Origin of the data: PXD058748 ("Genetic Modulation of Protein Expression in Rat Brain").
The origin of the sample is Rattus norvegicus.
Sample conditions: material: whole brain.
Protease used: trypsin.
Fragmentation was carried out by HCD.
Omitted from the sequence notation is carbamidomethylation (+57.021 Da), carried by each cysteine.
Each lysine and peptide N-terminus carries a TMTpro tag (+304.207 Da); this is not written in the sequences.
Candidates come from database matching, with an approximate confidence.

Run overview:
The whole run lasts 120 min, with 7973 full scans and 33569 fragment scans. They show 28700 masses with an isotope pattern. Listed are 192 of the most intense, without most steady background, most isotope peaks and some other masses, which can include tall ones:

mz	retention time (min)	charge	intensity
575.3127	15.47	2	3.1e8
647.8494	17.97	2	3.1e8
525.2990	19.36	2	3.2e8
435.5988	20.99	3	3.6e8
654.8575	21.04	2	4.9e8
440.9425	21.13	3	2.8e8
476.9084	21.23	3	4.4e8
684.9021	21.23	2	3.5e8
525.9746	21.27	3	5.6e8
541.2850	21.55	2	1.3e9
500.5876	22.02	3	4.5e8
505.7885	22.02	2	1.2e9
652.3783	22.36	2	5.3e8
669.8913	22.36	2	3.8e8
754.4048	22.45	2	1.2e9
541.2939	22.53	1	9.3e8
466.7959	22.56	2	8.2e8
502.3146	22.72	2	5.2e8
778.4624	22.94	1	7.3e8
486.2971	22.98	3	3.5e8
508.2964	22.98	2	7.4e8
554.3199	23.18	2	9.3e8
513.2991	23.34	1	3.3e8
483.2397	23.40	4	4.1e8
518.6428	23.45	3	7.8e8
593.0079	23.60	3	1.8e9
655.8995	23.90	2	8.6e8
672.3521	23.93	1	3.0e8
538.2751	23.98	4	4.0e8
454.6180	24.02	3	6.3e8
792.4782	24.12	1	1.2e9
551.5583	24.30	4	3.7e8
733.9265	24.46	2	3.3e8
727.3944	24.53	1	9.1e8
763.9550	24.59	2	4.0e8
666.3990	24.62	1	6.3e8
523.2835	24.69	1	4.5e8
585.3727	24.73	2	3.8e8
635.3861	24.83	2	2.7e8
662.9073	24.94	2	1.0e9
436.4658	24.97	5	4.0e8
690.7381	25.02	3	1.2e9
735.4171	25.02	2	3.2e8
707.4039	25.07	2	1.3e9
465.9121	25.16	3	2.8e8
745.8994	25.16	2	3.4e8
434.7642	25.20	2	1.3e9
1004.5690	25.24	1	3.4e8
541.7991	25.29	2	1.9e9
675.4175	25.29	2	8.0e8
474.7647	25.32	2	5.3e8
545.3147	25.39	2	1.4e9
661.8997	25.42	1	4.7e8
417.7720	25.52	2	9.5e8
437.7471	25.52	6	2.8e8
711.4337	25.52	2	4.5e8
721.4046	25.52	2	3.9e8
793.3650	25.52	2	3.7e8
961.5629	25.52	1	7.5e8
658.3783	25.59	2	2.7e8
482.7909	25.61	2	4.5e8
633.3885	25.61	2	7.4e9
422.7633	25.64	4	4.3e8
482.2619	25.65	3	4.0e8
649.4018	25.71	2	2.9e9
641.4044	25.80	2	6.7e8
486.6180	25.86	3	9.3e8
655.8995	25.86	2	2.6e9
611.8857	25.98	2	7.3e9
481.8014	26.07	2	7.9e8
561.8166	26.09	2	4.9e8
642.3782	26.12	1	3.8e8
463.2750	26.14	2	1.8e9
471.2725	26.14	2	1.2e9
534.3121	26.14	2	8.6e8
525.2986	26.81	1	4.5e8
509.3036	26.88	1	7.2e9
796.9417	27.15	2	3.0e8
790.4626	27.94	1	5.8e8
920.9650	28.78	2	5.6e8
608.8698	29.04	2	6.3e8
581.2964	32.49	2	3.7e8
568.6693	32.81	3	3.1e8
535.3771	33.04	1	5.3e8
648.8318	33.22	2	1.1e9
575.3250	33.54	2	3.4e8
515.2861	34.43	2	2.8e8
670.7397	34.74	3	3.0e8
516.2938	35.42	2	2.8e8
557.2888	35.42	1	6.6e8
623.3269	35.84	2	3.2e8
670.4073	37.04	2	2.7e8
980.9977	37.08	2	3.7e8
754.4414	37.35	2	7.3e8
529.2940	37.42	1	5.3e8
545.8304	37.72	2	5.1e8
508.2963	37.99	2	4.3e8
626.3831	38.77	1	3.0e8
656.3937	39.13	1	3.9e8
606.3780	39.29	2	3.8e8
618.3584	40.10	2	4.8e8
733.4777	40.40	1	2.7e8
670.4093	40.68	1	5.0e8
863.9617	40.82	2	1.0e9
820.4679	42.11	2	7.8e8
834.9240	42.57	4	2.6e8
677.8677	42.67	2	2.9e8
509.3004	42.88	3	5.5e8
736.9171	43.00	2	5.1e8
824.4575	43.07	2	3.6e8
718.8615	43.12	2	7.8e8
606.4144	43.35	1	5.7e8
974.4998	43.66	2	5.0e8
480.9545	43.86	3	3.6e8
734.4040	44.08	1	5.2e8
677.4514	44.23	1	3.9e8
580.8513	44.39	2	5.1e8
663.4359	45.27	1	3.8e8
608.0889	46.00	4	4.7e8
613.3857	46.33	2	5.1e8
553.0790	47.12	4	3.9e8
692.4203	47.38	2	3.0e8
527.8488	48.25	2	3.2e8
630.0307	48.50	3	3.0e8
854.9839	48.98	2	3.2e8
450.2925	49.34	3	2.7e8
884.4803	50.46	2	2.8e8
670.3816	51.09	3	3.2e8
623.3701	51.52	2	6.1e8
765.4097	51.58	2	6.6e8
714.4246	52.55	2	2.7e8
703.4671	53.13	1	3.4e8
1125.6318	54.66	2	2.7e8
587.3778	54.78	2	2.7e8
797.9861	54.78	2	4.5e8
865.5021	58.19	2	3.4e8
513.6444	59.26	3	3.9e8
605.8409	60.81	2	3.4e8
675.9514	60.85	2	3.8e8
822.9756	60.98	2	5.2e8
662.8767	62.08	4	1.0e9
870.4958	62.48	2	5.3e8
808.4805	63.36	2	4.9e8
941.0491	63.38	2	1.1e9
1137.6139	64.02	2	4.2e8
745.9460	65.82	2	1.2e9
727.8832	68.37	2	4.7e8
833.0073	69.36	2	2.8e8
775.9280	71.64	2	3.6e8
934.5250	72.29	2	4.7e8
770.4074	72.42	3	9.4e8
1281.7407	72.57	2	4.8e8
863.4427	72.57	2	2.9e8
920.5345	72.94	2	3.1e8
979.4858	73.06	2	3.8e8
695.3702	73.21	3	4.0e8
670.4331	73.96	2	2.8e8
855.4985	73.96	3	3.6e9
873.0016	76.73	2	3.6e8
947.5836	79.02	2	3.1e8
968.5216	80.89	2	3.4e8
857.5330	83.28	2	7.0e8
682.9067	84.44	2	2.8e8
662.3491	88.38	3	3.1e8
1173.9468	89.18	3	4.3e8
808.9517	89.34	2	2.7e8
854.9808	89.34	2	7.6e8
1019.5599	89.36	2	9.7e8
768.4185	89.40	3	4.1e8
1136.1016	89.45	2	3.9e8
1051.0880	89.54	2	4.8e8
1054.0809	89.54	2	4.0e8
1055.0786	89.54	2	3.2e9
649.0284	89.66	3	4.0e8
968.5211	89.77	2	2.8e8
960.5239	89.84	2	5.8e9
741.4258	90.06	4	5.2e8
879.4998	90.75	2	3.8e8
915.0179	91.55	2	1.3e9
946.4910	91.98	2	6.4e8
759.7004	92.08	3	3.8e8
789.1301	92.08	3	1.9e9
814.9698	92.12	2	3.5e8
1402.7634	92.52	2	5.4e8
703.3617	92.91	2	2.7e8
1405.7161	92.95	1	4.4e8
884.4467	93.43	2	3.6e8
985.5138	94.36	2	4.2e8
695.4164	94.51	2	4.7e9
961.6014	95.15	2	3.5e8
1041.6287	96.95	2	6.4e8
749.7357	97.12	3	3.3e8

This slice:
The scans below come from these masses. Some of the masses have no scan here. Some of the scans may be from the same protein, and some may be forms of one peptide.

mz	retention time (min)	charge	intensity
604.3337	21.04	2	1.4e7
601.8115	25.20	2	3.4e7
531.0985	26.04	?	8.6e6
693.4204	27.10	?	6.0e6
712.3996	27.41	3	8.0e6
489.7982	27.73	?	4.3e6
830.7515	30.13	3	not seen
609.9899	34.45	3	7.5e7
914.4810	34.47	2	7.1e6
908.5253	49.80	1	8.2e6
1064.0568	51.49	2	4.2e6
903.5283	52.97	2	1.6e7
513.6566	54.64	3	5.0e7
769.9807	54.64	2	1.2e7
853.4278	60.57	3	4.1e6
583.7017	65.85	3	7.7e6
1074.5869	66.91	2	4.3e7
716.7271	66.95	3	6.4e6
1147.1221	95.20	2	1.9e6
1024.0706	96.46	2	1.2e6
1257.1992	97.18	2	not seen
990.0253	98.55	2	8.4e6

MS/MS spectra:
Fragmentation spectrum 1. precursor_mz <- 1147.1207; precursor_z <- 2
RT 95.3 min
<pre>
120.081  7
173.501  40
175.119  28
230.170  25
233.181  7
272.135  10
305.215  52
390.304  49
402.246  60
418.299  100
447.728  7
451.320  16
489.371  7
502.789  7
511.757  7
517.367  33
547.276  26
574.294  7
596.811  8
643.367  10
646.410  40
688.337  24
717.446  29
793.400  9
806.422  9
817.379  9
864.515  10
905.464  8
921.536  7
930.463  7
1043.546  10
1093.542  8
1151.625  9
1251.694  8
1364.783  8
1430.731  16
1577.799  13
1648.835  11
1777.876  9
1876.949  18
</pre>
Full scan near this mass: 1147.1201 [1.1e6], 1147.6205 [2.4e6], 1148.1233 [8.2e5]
Peptide call: IVEAFGTEVLLENGDINR
How sure: 99%
From: Dephospho-CoA kinase domain-containing protein (Dcakd, Q6AY55)
Ions assigned: immonium F (120.081), y1 (175.119), y2-NH3 (272.135), whole tag (305.215), a1 (390.304), y3 (402.246), b1 (418.299), a2 (489.371), b2 (517.367), y5 (574.294), b3 (646.410), y6 (688.337), b4 (717.446), y7 (817.379), b5 (864.515), b6 (921.536), y8 (930.463), y9 (1043.546), b8 (1151.625)

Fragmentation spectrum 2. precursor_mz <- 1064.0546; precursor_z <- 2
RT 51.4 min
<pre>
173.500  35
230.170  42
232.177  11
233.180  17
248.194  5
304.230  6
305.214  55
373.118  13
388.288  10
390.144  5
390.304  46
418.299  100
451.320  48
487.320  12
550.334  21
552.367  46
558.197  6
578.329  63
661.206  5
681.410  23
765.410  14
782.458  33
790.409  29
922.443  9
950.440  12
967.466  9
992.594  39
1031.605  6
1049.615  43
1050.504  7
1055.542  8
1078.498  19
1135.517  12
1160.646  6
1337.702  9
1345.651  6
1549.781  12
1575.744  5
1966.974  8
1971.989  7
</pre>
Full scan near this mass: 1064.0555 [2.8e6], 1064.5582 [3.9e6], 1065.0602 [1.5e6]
Peptide call: ICPDCQGPLTETK
How sure: 99%
From: Probable proline--tRNA ligase, mitochondrial (Pars2, Q5M7W7)
Ions assigned: whole tag (305.214), CPD internal (373.118), a1 (390.304), b1 (418.299), y1 (451.320), a2 (550.334), y2 (552.367), PDCQG internal (558.197), b2 (578.329), y3 (681.410), y4 (782.458), b4 (790.409), a5 (922.443), b5 (950.440), y6 (992.594), y7-H2O (1031.605), y7 (1049.615), a6 (1050.504), prec-NH3++ (1055.542), b6 (1078.498), b7 (1135.517), y8-NH3 (1160.646), y9 (1337.702), b9 (1345.651), y11 (1549.781), b11 (1575.744)

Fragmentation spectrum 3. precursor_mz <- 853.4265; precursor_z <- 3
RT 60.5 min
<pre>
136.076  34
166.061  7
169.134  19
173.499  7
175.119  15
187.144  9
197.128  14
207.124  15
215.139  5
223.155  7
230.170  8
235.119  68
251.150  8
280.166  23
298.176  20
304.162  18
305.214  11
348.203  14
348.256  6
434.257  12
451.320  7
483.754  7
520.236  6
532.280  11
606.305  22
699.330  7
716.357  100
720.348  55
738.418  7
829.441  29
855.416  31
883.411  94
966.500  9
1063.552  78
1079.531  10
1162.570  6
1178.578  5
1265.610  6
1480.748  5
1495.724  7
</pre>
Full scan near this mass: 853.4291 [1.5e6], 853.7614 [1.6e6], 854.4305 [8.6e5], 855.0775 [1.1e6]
Peptide call: EGDGGYPVTISDPHLPVSEER
How sure: 99%
From: Rho guanine nucleotide exchange factor 12 (Arhgef12, Q5BMA6)
Ions assigned: immonium Y (136.076), PV-CO internal (169.134), y1 (175.119), TI-CO internal (187.144), PV internal (197.128), PH-CO internal (207.124), TI internal (215.139), HL-CO internal (223.155), PH internal (235.119), HL internal (251.150), PVT-H2O internal (280.166), PVT internal (298.176), y2 (304.162), whole tag (305.214), PHL internal (348.203), b1 (434.257), y8++ (483.754), y4 (520.236), y9++ (532.280), b3 (606.305), y6-NH3 (699.330), y6 (716.357), b5 (720.348), y7 (829.441), a6 (855.416), b6 (883.411), y8 (966.500), y9 (1063.552), b8 (1079.531), b9-H2O (1162.570), y10 (1178.578), y11 (1265.610), b12 (1495.724)

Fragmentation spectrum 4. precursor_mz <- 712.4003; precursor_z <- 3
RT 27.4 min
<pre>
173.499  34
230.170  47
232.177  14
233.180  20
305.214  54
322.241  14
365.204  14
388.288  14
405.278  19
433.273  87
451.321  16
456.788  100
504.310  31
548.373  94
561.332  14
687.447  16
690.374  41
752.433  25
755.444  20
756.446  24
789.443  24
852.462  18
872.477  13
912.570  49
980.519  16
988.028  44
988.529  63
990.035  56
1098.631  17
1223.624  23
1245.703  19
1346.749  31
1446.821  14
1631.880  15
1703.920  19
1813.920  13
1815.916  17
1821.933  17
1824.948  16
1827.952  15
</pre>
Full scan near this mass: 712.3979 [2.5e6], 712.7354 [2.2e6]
Peptide call: QAGEVTFADAHRPK
How sure: 99%
From: Serine/arginine-rich splicing factor 5 (Srsf5, Q09167)
Ions assigned: whole tag (305.214), AHR internal (365.204), a1 (405.278), b1 (433.273), y1 (451.321), y5++ (456.788), b2 (504.310), y2 (548.373), b3 (561.332), y3-NH3 (687.447), b4 (690.374), b5 (789.443), b6-H2O (872.477), y5 (912.570), y7 (1098.631), b9 (1223.624), y8 (1245.703), y9 (1346.749), y12 (1631.880)

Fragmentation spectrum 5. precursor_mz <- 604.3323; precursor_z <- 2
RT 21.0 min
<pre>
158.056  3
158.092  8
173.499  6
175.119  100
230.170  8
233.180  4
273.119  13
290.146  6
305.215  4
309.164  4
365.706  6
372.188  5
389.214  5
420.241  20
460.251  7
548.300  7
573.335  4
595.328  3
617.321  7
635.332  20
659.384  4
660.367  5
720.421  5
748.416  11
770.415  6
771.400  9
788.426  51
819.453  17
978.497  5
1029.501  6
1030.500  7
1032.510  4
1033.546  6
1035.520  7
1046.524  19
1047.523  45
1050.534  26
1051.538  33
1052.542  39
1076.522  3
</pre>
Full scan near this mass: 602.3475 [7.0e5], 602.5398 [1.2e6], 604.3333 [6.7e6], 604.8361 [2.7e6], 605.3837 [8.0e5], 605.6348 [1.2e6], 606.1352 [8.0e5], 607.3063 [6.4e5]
Peptide call: DQSLAVDR
How sure: 99%
From: Nitric oxide synthase 1 (Nos1, P29476)
Ions assigned: y1-NH3 (158.092), y1 (175.119), y2-NH3 (273.119), y2 (290.146), whole tag (305.215), y3-NH3 (372.188), y3 (389.214), b1 (420.241), y4 (460.251), b2 (548.300), y5 (573.335), prec-H2O++ (595.328), b3-H2O (617.321), b3 (635.332), y6 (660.367), a4 (720.421), b4 (748.416), y7-H2O (770.415), y7-NH3 (771.400), y7 (788.426), b5 (819.453), b7 (1033.546)

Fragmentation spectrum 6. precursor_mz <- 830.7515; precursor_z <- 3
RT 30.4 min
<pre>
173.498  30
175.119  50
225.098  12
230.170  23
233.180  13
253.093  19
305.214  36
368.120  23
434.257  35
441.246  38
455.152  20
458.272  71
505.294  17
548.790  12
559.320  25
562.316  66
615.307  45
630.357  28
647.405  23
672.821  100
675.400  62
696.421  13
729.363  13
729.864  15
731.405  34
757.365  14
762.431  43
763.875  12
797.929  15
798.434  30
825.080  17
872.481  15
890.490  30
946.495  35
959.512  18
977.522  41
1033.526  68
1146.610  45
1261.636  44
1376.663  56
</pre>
Peptide call: EAGLSQSHDDLSNTTATPSVR
How sure: 99%
From: C2CD2-like (C2cd2l, F7EUW3)
Ions assigned: y1 (175.119), SH internal (225.098), HD internal (253.093), whole tag (305.214), HDD internal (368.120), b1 (434.257), y4-NH3 (441.246), SHDD internal (455.152), y4 (458.272), b2 (505.294), b8-H2O++ (548.790), y5 (559.320), b3 (562.316), b9++ (615.307), y6 (630.357), a4 (647.405), b10++ (672.821), b4 (675.400), b11++ (729.363), b11++ 13C (729.864), y7 (731.405), y14++ (757.365), b5 (762.431), b12-H2O++ (763.875), prec-NH3+++ (825.080), b6-H2O (872.481), b6 (890.490), y9 (946.495), b7-H2O (959.512), b7 (977.522), y10 (1033.526), y11 (1146.610), y12 (1261.636), y13 (1376.663)

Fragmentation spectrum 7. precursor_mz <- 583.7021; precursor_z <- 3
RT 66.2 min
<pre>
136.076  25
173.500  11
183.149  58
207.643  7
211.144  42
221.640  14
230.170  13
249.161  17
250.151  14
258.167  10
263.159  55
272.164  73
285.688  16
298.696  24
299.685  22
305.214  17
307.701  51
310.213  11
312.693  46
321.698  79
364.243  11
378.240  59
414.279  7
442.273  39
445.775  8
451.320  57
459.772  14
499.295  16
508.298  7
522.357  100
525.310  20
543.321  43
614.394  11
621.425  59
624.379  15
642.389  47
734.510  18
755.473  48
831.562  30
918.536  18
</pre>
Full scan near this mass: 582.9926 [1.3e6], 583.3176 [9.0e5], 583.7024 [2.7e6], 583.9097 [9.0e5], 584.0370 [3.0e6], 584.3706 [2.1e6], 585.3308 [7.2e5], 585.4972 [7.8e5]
Peptide call: HTVLYPLVAK
How sure: 99%
From: AH receptor-interacting protein (Aip, Q5FWY5)
Ions assigned: immonium Y (136.076), PL-CO internal (183.149), PL internal (211.144), b1++ (221.640), b2-H2O++ (263.159), b2++ (272.164), whole tag (305.214), PLV internal (310.213), b3-H2O++ (312.693), b3++ (321.698), b4++ (378.240), a1 (414.279), b1 (442.273), y1 (451.320), b5++ (459.772), b6-H2O++ (499.295), b6++ (508.298), y2 (522.357), b2-H2O (525.310), b2 (543.321), a3 (614.394), y3 (621.425), b3-H2O (624.379), b3 (642.389), y4 (734.510), b4 (755.473), y5 (831.562), b5 (918.536)

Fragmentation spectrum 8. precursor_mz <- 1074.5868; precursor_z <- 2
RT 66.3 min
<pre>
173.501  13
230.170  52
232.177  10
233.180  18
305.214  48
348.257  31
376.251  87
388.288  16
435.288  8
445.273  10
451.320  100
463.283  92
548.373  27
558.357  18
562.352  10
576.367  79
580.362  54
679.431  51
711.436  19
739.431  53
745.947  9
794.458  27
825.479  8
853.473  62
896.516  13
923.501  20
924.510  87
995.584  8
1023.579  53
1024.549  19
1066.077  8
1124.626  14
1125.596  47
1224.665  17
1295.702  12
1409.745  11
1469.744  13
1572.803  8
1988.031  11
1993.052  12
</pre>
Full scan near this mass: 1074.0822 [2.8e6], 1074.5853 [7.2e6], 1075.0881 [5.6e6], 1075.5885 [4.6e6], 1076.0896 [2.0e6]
Peptide call: ASLYNAVTTEDVEK
How sure: 99%
From: Phosphoserine aminotransferase (Psat1, A0A0G2KAC0)
Ions assigned: whole tag (305.214), a1 (348.257), b1 (376.251), a2 (435.288), b2-H2O (445.273), y1 (451.320), b2 (463.283), a3 (548.373), b3-H2O (558.357), y2-H2O (562.352), b3 (576.367), y2 (580.362), y3 (679.431), a4 (711.436), b4 (739.431), y4 (794.458), a5 (825.479), b5 (853.473), a6 (896.516), y5 (923.501), b6 (924.510), a7 (995.584), b7 (1023.579), y6 (1024.549), prec-NH3++ (1066.077), b8 (1124.626), y7 (1125.596), y8 (1224.665), y9 (1295.702), y10 (1409.745), b11 (1469.744), y11 (1572.803)

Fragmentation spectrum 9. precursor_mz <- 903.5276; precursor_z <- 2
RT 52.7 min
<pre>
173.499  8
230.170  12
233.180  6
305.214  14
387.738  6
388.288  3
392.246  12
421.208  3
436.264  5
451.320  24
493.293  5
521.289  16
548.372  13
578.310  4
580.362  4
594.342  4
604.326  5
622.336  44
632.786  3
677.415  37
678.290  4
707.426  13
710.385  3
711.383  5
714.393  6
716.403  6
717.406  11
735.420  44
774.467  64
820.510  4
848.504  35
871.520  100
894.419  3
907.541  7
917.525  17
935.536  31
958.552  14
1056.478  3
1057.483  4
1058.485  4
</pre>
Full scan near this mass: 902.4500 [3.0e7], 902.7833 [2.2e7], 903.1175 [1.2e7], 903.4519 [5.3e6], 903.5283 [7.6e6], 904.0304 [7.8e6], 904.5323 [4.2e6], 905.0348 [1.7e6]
Peptide call: SETILSPPPEK
How sure: 99%
From: Core histone macro-H2A (Macroh2a2, B1WC28)
Ions assigned: whole tag (305.214), b1 (392.246), PPPE internal (421.208), y5++ (436.264), y1 (451.320), a2 (493.293), b2 (521.289), y2 (580.362), a3 (594.342), b3-H2O (604.326), b3 (622.336), y3 (677.415), a4 (707.426), b4-H2O (717.406), b4 (735.420), y4 (774.467), a5 (820.510), b5 (848.504), y5 (871.520), a6 (907.541), b6-H2O (917.525), b6 (935.536), y6 (958.552)

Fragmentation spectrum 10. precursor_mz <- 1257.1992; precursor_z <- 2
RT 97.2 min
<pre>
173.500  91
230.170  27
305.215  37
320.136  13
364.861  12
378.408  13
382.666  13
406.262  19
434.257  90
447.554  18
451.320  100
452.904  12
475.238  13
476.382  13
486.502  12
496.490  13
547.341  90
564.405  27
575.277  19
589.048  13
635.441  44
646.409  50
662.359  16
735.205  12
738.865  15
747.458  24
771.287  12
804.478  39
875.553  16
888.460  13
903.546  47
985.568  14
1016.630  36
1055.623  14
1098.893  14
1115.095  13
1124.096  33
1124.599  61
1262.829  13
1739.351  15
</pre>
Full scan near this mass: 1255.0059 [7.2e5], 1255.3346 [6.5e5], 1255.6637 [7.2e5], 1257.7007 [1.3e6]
Peptide call: ELVTGVLWNLSSCDALK
How sure: 99%
From: Catenin delta 2 (Ctnnd2, F1M787)
Ions assigned: whole tag (305.215), a1 (406.262), b1 (434.257), y1 (451.320), b2 (547.341), y2 (564.405), y3 (635.441), b3 (646.409), b4 (747.458), b5 (804.478), a6 (875.553), b6 (903.546), b7 (1016.630)

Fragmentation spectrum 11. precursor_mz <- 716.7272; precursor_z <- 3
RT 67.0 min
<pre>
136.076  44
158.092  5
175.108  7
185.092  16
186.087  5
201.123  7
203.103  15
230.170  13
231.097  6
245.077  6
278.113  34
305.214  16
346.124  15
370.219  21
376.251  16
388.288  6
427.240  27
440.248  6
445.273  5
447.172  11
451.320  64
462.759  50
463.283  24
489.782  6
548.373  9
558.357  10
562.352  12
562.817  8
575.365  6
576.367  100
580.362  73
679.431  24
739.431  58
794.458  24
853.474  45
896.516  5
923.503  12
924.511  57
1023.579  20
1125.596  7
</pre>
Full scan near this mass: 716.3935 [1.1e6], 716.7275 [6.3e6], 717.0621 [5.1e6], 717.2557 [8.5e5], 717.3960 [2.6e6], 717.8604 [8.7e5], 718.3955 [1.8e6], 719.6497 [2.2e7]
The same neutral mass as scan 8, at another charge. Recurring here: scan 8's b6, b7, y1, y2, y3, y4, y5 and y7.
Peptide call: ASLYNAVTTEDVEK
How sure: 99%
From: Phosphoserine aminotransferase (Psat1, A0A0G2KAC0)
Ions assigned: immonium Y (136.076), NA-CO internal (158.092), TT-CO internal (175.108), TT-H2O internal (185.092), NA internal (186.087), SL internal (201.123), TT internal (203.103), TE internal (231.097), ED internal (245.077), YN internal (278.113), whole tag (305.214), TED internal (346.124), b1 (376.251), b2-H2O (445.273), TTED internal (447.172), y1 (451.320), b2 (463.283), a3 (548.373), b3-H2O (558.357), y2-H2O (562.352), b3 (576.367), y2 (580.362), y3 (679.431), b4 (739.431), y4 (794.458), b5 (853.474), a6 (896.516), y5 (923.503), b6 (924.511), b7 (1023.579), y7 (1125.596)

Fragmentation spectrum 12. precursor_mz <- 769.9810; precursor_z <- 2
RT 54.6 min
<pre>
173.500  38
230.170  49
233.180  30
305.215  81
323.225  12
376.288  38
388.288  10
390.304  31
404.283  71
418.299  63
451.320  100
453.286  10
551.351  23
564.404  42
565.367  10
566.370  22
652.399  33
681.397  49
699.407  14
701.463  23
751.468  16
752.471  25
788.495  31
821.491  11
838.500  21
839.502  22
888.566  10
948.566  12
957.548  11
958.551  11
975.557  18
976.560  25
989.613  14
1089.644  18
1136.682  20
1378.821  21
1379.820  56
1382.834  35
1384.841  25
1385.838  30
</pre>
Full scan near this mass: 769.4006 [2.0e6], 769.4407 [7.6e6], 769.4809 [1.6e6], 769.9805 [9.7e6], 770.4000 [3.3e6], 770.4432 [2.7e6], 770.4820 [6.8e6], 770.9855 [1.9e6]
Peptide call: VFTVSHIK
How sure: 99%
From: Synaptic vesicle glycoprotein 2B (Sv2b, Q63564)
Ions assigned: whole tag (305.215), a1 (376.288), b1 (404.283), y1 (451.320), b2 (551.351), y2 (564.404), b3 (652.399), y3 (701.463), b4 (751.468), y4 (788.495), b5 (838.500), b5 13C (839.502), b6-H2O (957.548), b6-H2O 13C (958.551), b6 (975.557)

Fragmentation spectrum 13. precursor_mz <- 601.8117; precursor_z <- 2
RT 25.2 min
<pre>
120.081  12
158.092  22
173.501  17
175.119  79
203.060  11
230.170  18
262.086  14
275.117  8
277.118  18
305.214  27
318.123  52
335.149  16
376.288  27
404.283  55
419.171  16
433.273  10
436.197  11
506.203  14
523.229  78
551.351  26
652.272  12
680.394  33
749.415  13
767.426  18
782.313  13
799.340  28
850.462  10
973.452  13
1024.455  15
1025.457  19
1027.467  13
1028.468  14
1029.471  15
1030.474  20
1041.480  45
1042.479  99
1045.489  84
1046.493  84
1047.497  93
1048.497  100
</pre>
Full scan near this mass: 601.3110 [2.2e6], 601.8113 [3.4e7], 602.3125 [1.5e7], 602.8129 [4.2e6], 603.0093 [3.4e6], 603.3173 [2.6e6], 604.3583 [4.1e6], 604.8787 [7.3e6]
Peptide call: VFESTCR
How sure: 99%
From: Leucine-rich PPR motif-containing protein, mitochondrial (Lrpprc, Q5SGE0)
Ions assigned: immonium F (120.081), y1-NH3 (158.092), y1 (175.119), TC internal (262.086), FE internal (277.118), whole tag (305.214), y2-NH3 (318.123), y2 (335.149), a1 (376.288), b1 (404.283), y3-NH3 (419.171), y3 (436.197), y4-NH3 (506.203), y4 (523.229), b2 (551.351), y5 (652.272), b3 (680.394), b4-H2O (749.415), b4 (767.426), y6-NH3 (782.313), y6 (799.340), b5-H2O (850.462)

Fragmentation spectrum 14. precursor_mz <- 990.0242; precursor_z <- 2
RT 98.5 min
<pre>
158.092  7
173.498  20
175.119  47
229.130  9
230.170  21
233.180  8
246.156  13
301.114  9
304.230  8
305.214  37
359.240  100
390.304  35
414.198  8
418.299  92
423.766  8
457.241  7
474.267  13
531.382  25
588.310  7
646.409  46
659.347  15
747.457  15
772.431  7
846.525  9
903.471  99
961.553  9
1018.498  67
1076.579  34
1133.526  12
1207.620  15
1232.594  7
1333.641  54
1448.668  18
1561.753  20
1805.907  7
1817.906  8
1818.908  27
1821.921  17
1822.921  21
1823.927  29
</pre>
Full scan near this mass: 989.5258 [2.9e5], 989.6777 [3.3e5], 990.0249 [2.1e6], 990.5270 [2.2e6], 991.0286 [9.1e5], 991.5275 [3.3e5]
Peptide call: LLDTVDDMLANDIAR
How sure: 99%
From: EH domain-containing protein 1 (Ehd1, Q641Z6)
Ions assigned: y1-NH3 (158.092), y1 (175.119), y2-NH3 (229.130), y2 (246.156), AND internal (301.114), whole tag (305.214), y3 (359.240), a1 (390.304), LAND internal (414.198), b1 (418.299), y4-NH3 (457.241), y4 (474.267), b2 (531.382), y5 (588.310), b3 (646.409), y6 (659.347), b4 (747.457), y7 (772.431), b5 (846.525), y8 (903.471), b6 (961.553), y9 (1018.498), b7 (1076.579), y10 (1133.526), b8 (1207.620), y11 (1232.594), y12 (1333.641), y13 (1448.668), y14 (1561.753)

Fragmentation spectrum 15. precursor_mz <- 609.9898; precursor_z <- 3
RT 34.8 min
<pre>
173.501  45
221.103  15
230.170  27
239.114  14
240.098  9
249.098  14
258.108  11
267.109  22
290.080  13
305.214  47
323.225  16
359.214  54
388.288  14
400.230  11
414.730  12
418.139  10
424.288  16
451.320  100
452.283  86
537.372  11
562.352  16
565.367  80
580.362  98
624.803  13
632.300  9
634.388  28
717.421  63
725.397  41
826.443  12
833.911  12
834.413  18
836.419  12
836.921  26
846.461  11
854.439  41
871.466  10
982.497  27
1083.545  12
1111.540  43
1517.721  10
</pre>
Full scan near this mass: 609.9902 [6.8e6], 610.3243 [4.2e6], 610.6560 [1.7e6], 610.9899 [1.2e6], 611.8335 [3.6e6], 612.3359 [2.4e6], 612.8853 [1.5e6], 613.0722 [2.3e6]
Peptide call: FICEQEHEK
How sure: 99%
From: Heat shock protein 105 kDa (Hsph1, Q66HA8)
Ions assigned: EH-CO internal (239.114), EQ-H2O internal (240.098), EH-H2O internal (249.098), EQ internal (258.108), EH internal (267.109), CE internal (290.080), whole tag (305.214), y3++ (359.214), y4-H2O++ (414.730), CEQ internal (418.139), a1 (424.288), y1 (451.320), b1 (452.283), a2 (537.372), y2-H2O (562.352), b2 (565.367), y2 (580.362), b7++ (624.803), y7++ (632.300), y3 (717.421), b3 (725.397), a4 (826.443), y4 (846.461), b4 (854.439), b5 (982.497), a6 (1083.545), b6 (1111.540)

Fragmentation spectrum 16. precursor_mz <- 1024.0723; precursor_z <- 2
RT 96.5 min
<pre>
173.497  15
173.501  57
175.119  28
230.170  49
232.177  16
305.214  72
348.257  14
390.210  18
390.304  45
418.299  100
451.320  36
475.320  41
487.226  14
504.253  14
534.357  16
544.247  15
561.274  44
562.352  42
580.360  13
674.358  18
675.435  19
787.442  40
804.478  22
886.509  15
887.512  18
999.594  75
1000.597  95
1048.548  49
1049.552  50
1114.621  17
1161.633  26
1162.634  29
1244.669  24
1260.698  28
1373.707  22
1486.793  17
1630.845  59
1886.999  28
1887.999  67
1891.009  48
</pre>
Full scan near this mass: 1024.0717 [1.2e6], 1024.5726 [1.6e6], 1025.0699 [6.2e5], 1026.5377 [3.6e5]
Peptide call: LGSLEEDLVLIGNTGGR
How sure: 99%
From: Teneurin transmembrane protein 1 (Tenm1, A0ABK0LR19)
Ions assigned: y1 (175.119), whole tag (305.214), y4 (390.210), a1 (390.304), b1 (418.299), b2 (475.320), y5-NH3 (487.226), y5 (504.253), a3 (534.357), y6-NH3 (544.247), y6 (561.274), b3 (562.352), y7 (674.358), b4 (675.435), y8 (787.442), b5 (804.478), y9 (886.509), y10 (999.594), y10 13C (1000.597), b7 (1048.548), b7 13C (1049.552), y11 (1114.621), b8 (1161.633), b8 13C (1162.634), b9 (1260.698)

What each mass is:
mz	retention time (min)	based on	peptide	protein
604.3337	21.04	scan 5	DQSLAVDR	Nos1
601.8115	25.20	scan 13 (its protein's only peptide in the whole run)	VFESTCR	Lrpprc (rests on one peptide)
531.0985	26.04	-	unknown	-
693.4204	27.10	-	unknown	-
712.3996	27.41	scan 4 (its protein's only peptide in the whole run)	QAGEVTFADAHRPK	Srsf5 (rests on one peptide)
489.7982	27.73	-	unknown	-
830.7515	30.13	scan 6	EAGLSQSHDDLSNTTATPSVR	C2cd2l
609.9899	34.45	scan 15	FICEQEHEK	Hsph1
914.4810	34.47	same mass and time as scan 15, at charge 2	FICEQEHEK	Hsph1
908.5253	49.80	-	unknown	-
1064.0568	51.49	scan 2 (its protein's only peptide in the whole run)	ICPDCQGPLTETK	Pars2 (rests on one peptide)
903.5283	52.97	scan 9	SETILSPPPEK	Macroh2a2
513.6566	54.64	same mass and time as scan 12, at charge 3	VFTVSHIK	Sv2b
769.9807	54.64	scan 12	VFTVSHIK	Sv2b
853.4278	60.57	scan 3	EGDGGYPVTISDPHLPVSEER	Arhgef12
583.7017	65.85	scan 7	HTVLYPLVAK	Aip
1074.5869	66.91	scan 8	ASLYNAVTTEDVEK	Psat1
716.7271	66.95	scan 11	ASLYNAVTTEDVEK	Psat1
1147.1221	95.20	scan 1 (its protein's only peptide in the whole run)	IVEAFGTEVLLENGDINR	Dcakd (rests on one peptide)
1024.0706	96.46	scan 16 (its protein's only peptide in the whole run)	LGSLEEDLVLIGNTGGR	Tenm1 (rests on one peptide)
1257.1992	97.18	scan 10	ELVTGVLWNLSSCDALK	Ctnnd2
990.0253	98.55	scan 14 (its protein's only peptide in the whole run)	LLDTVDDMLANDIAR	Ehd1 (rests on one peptide)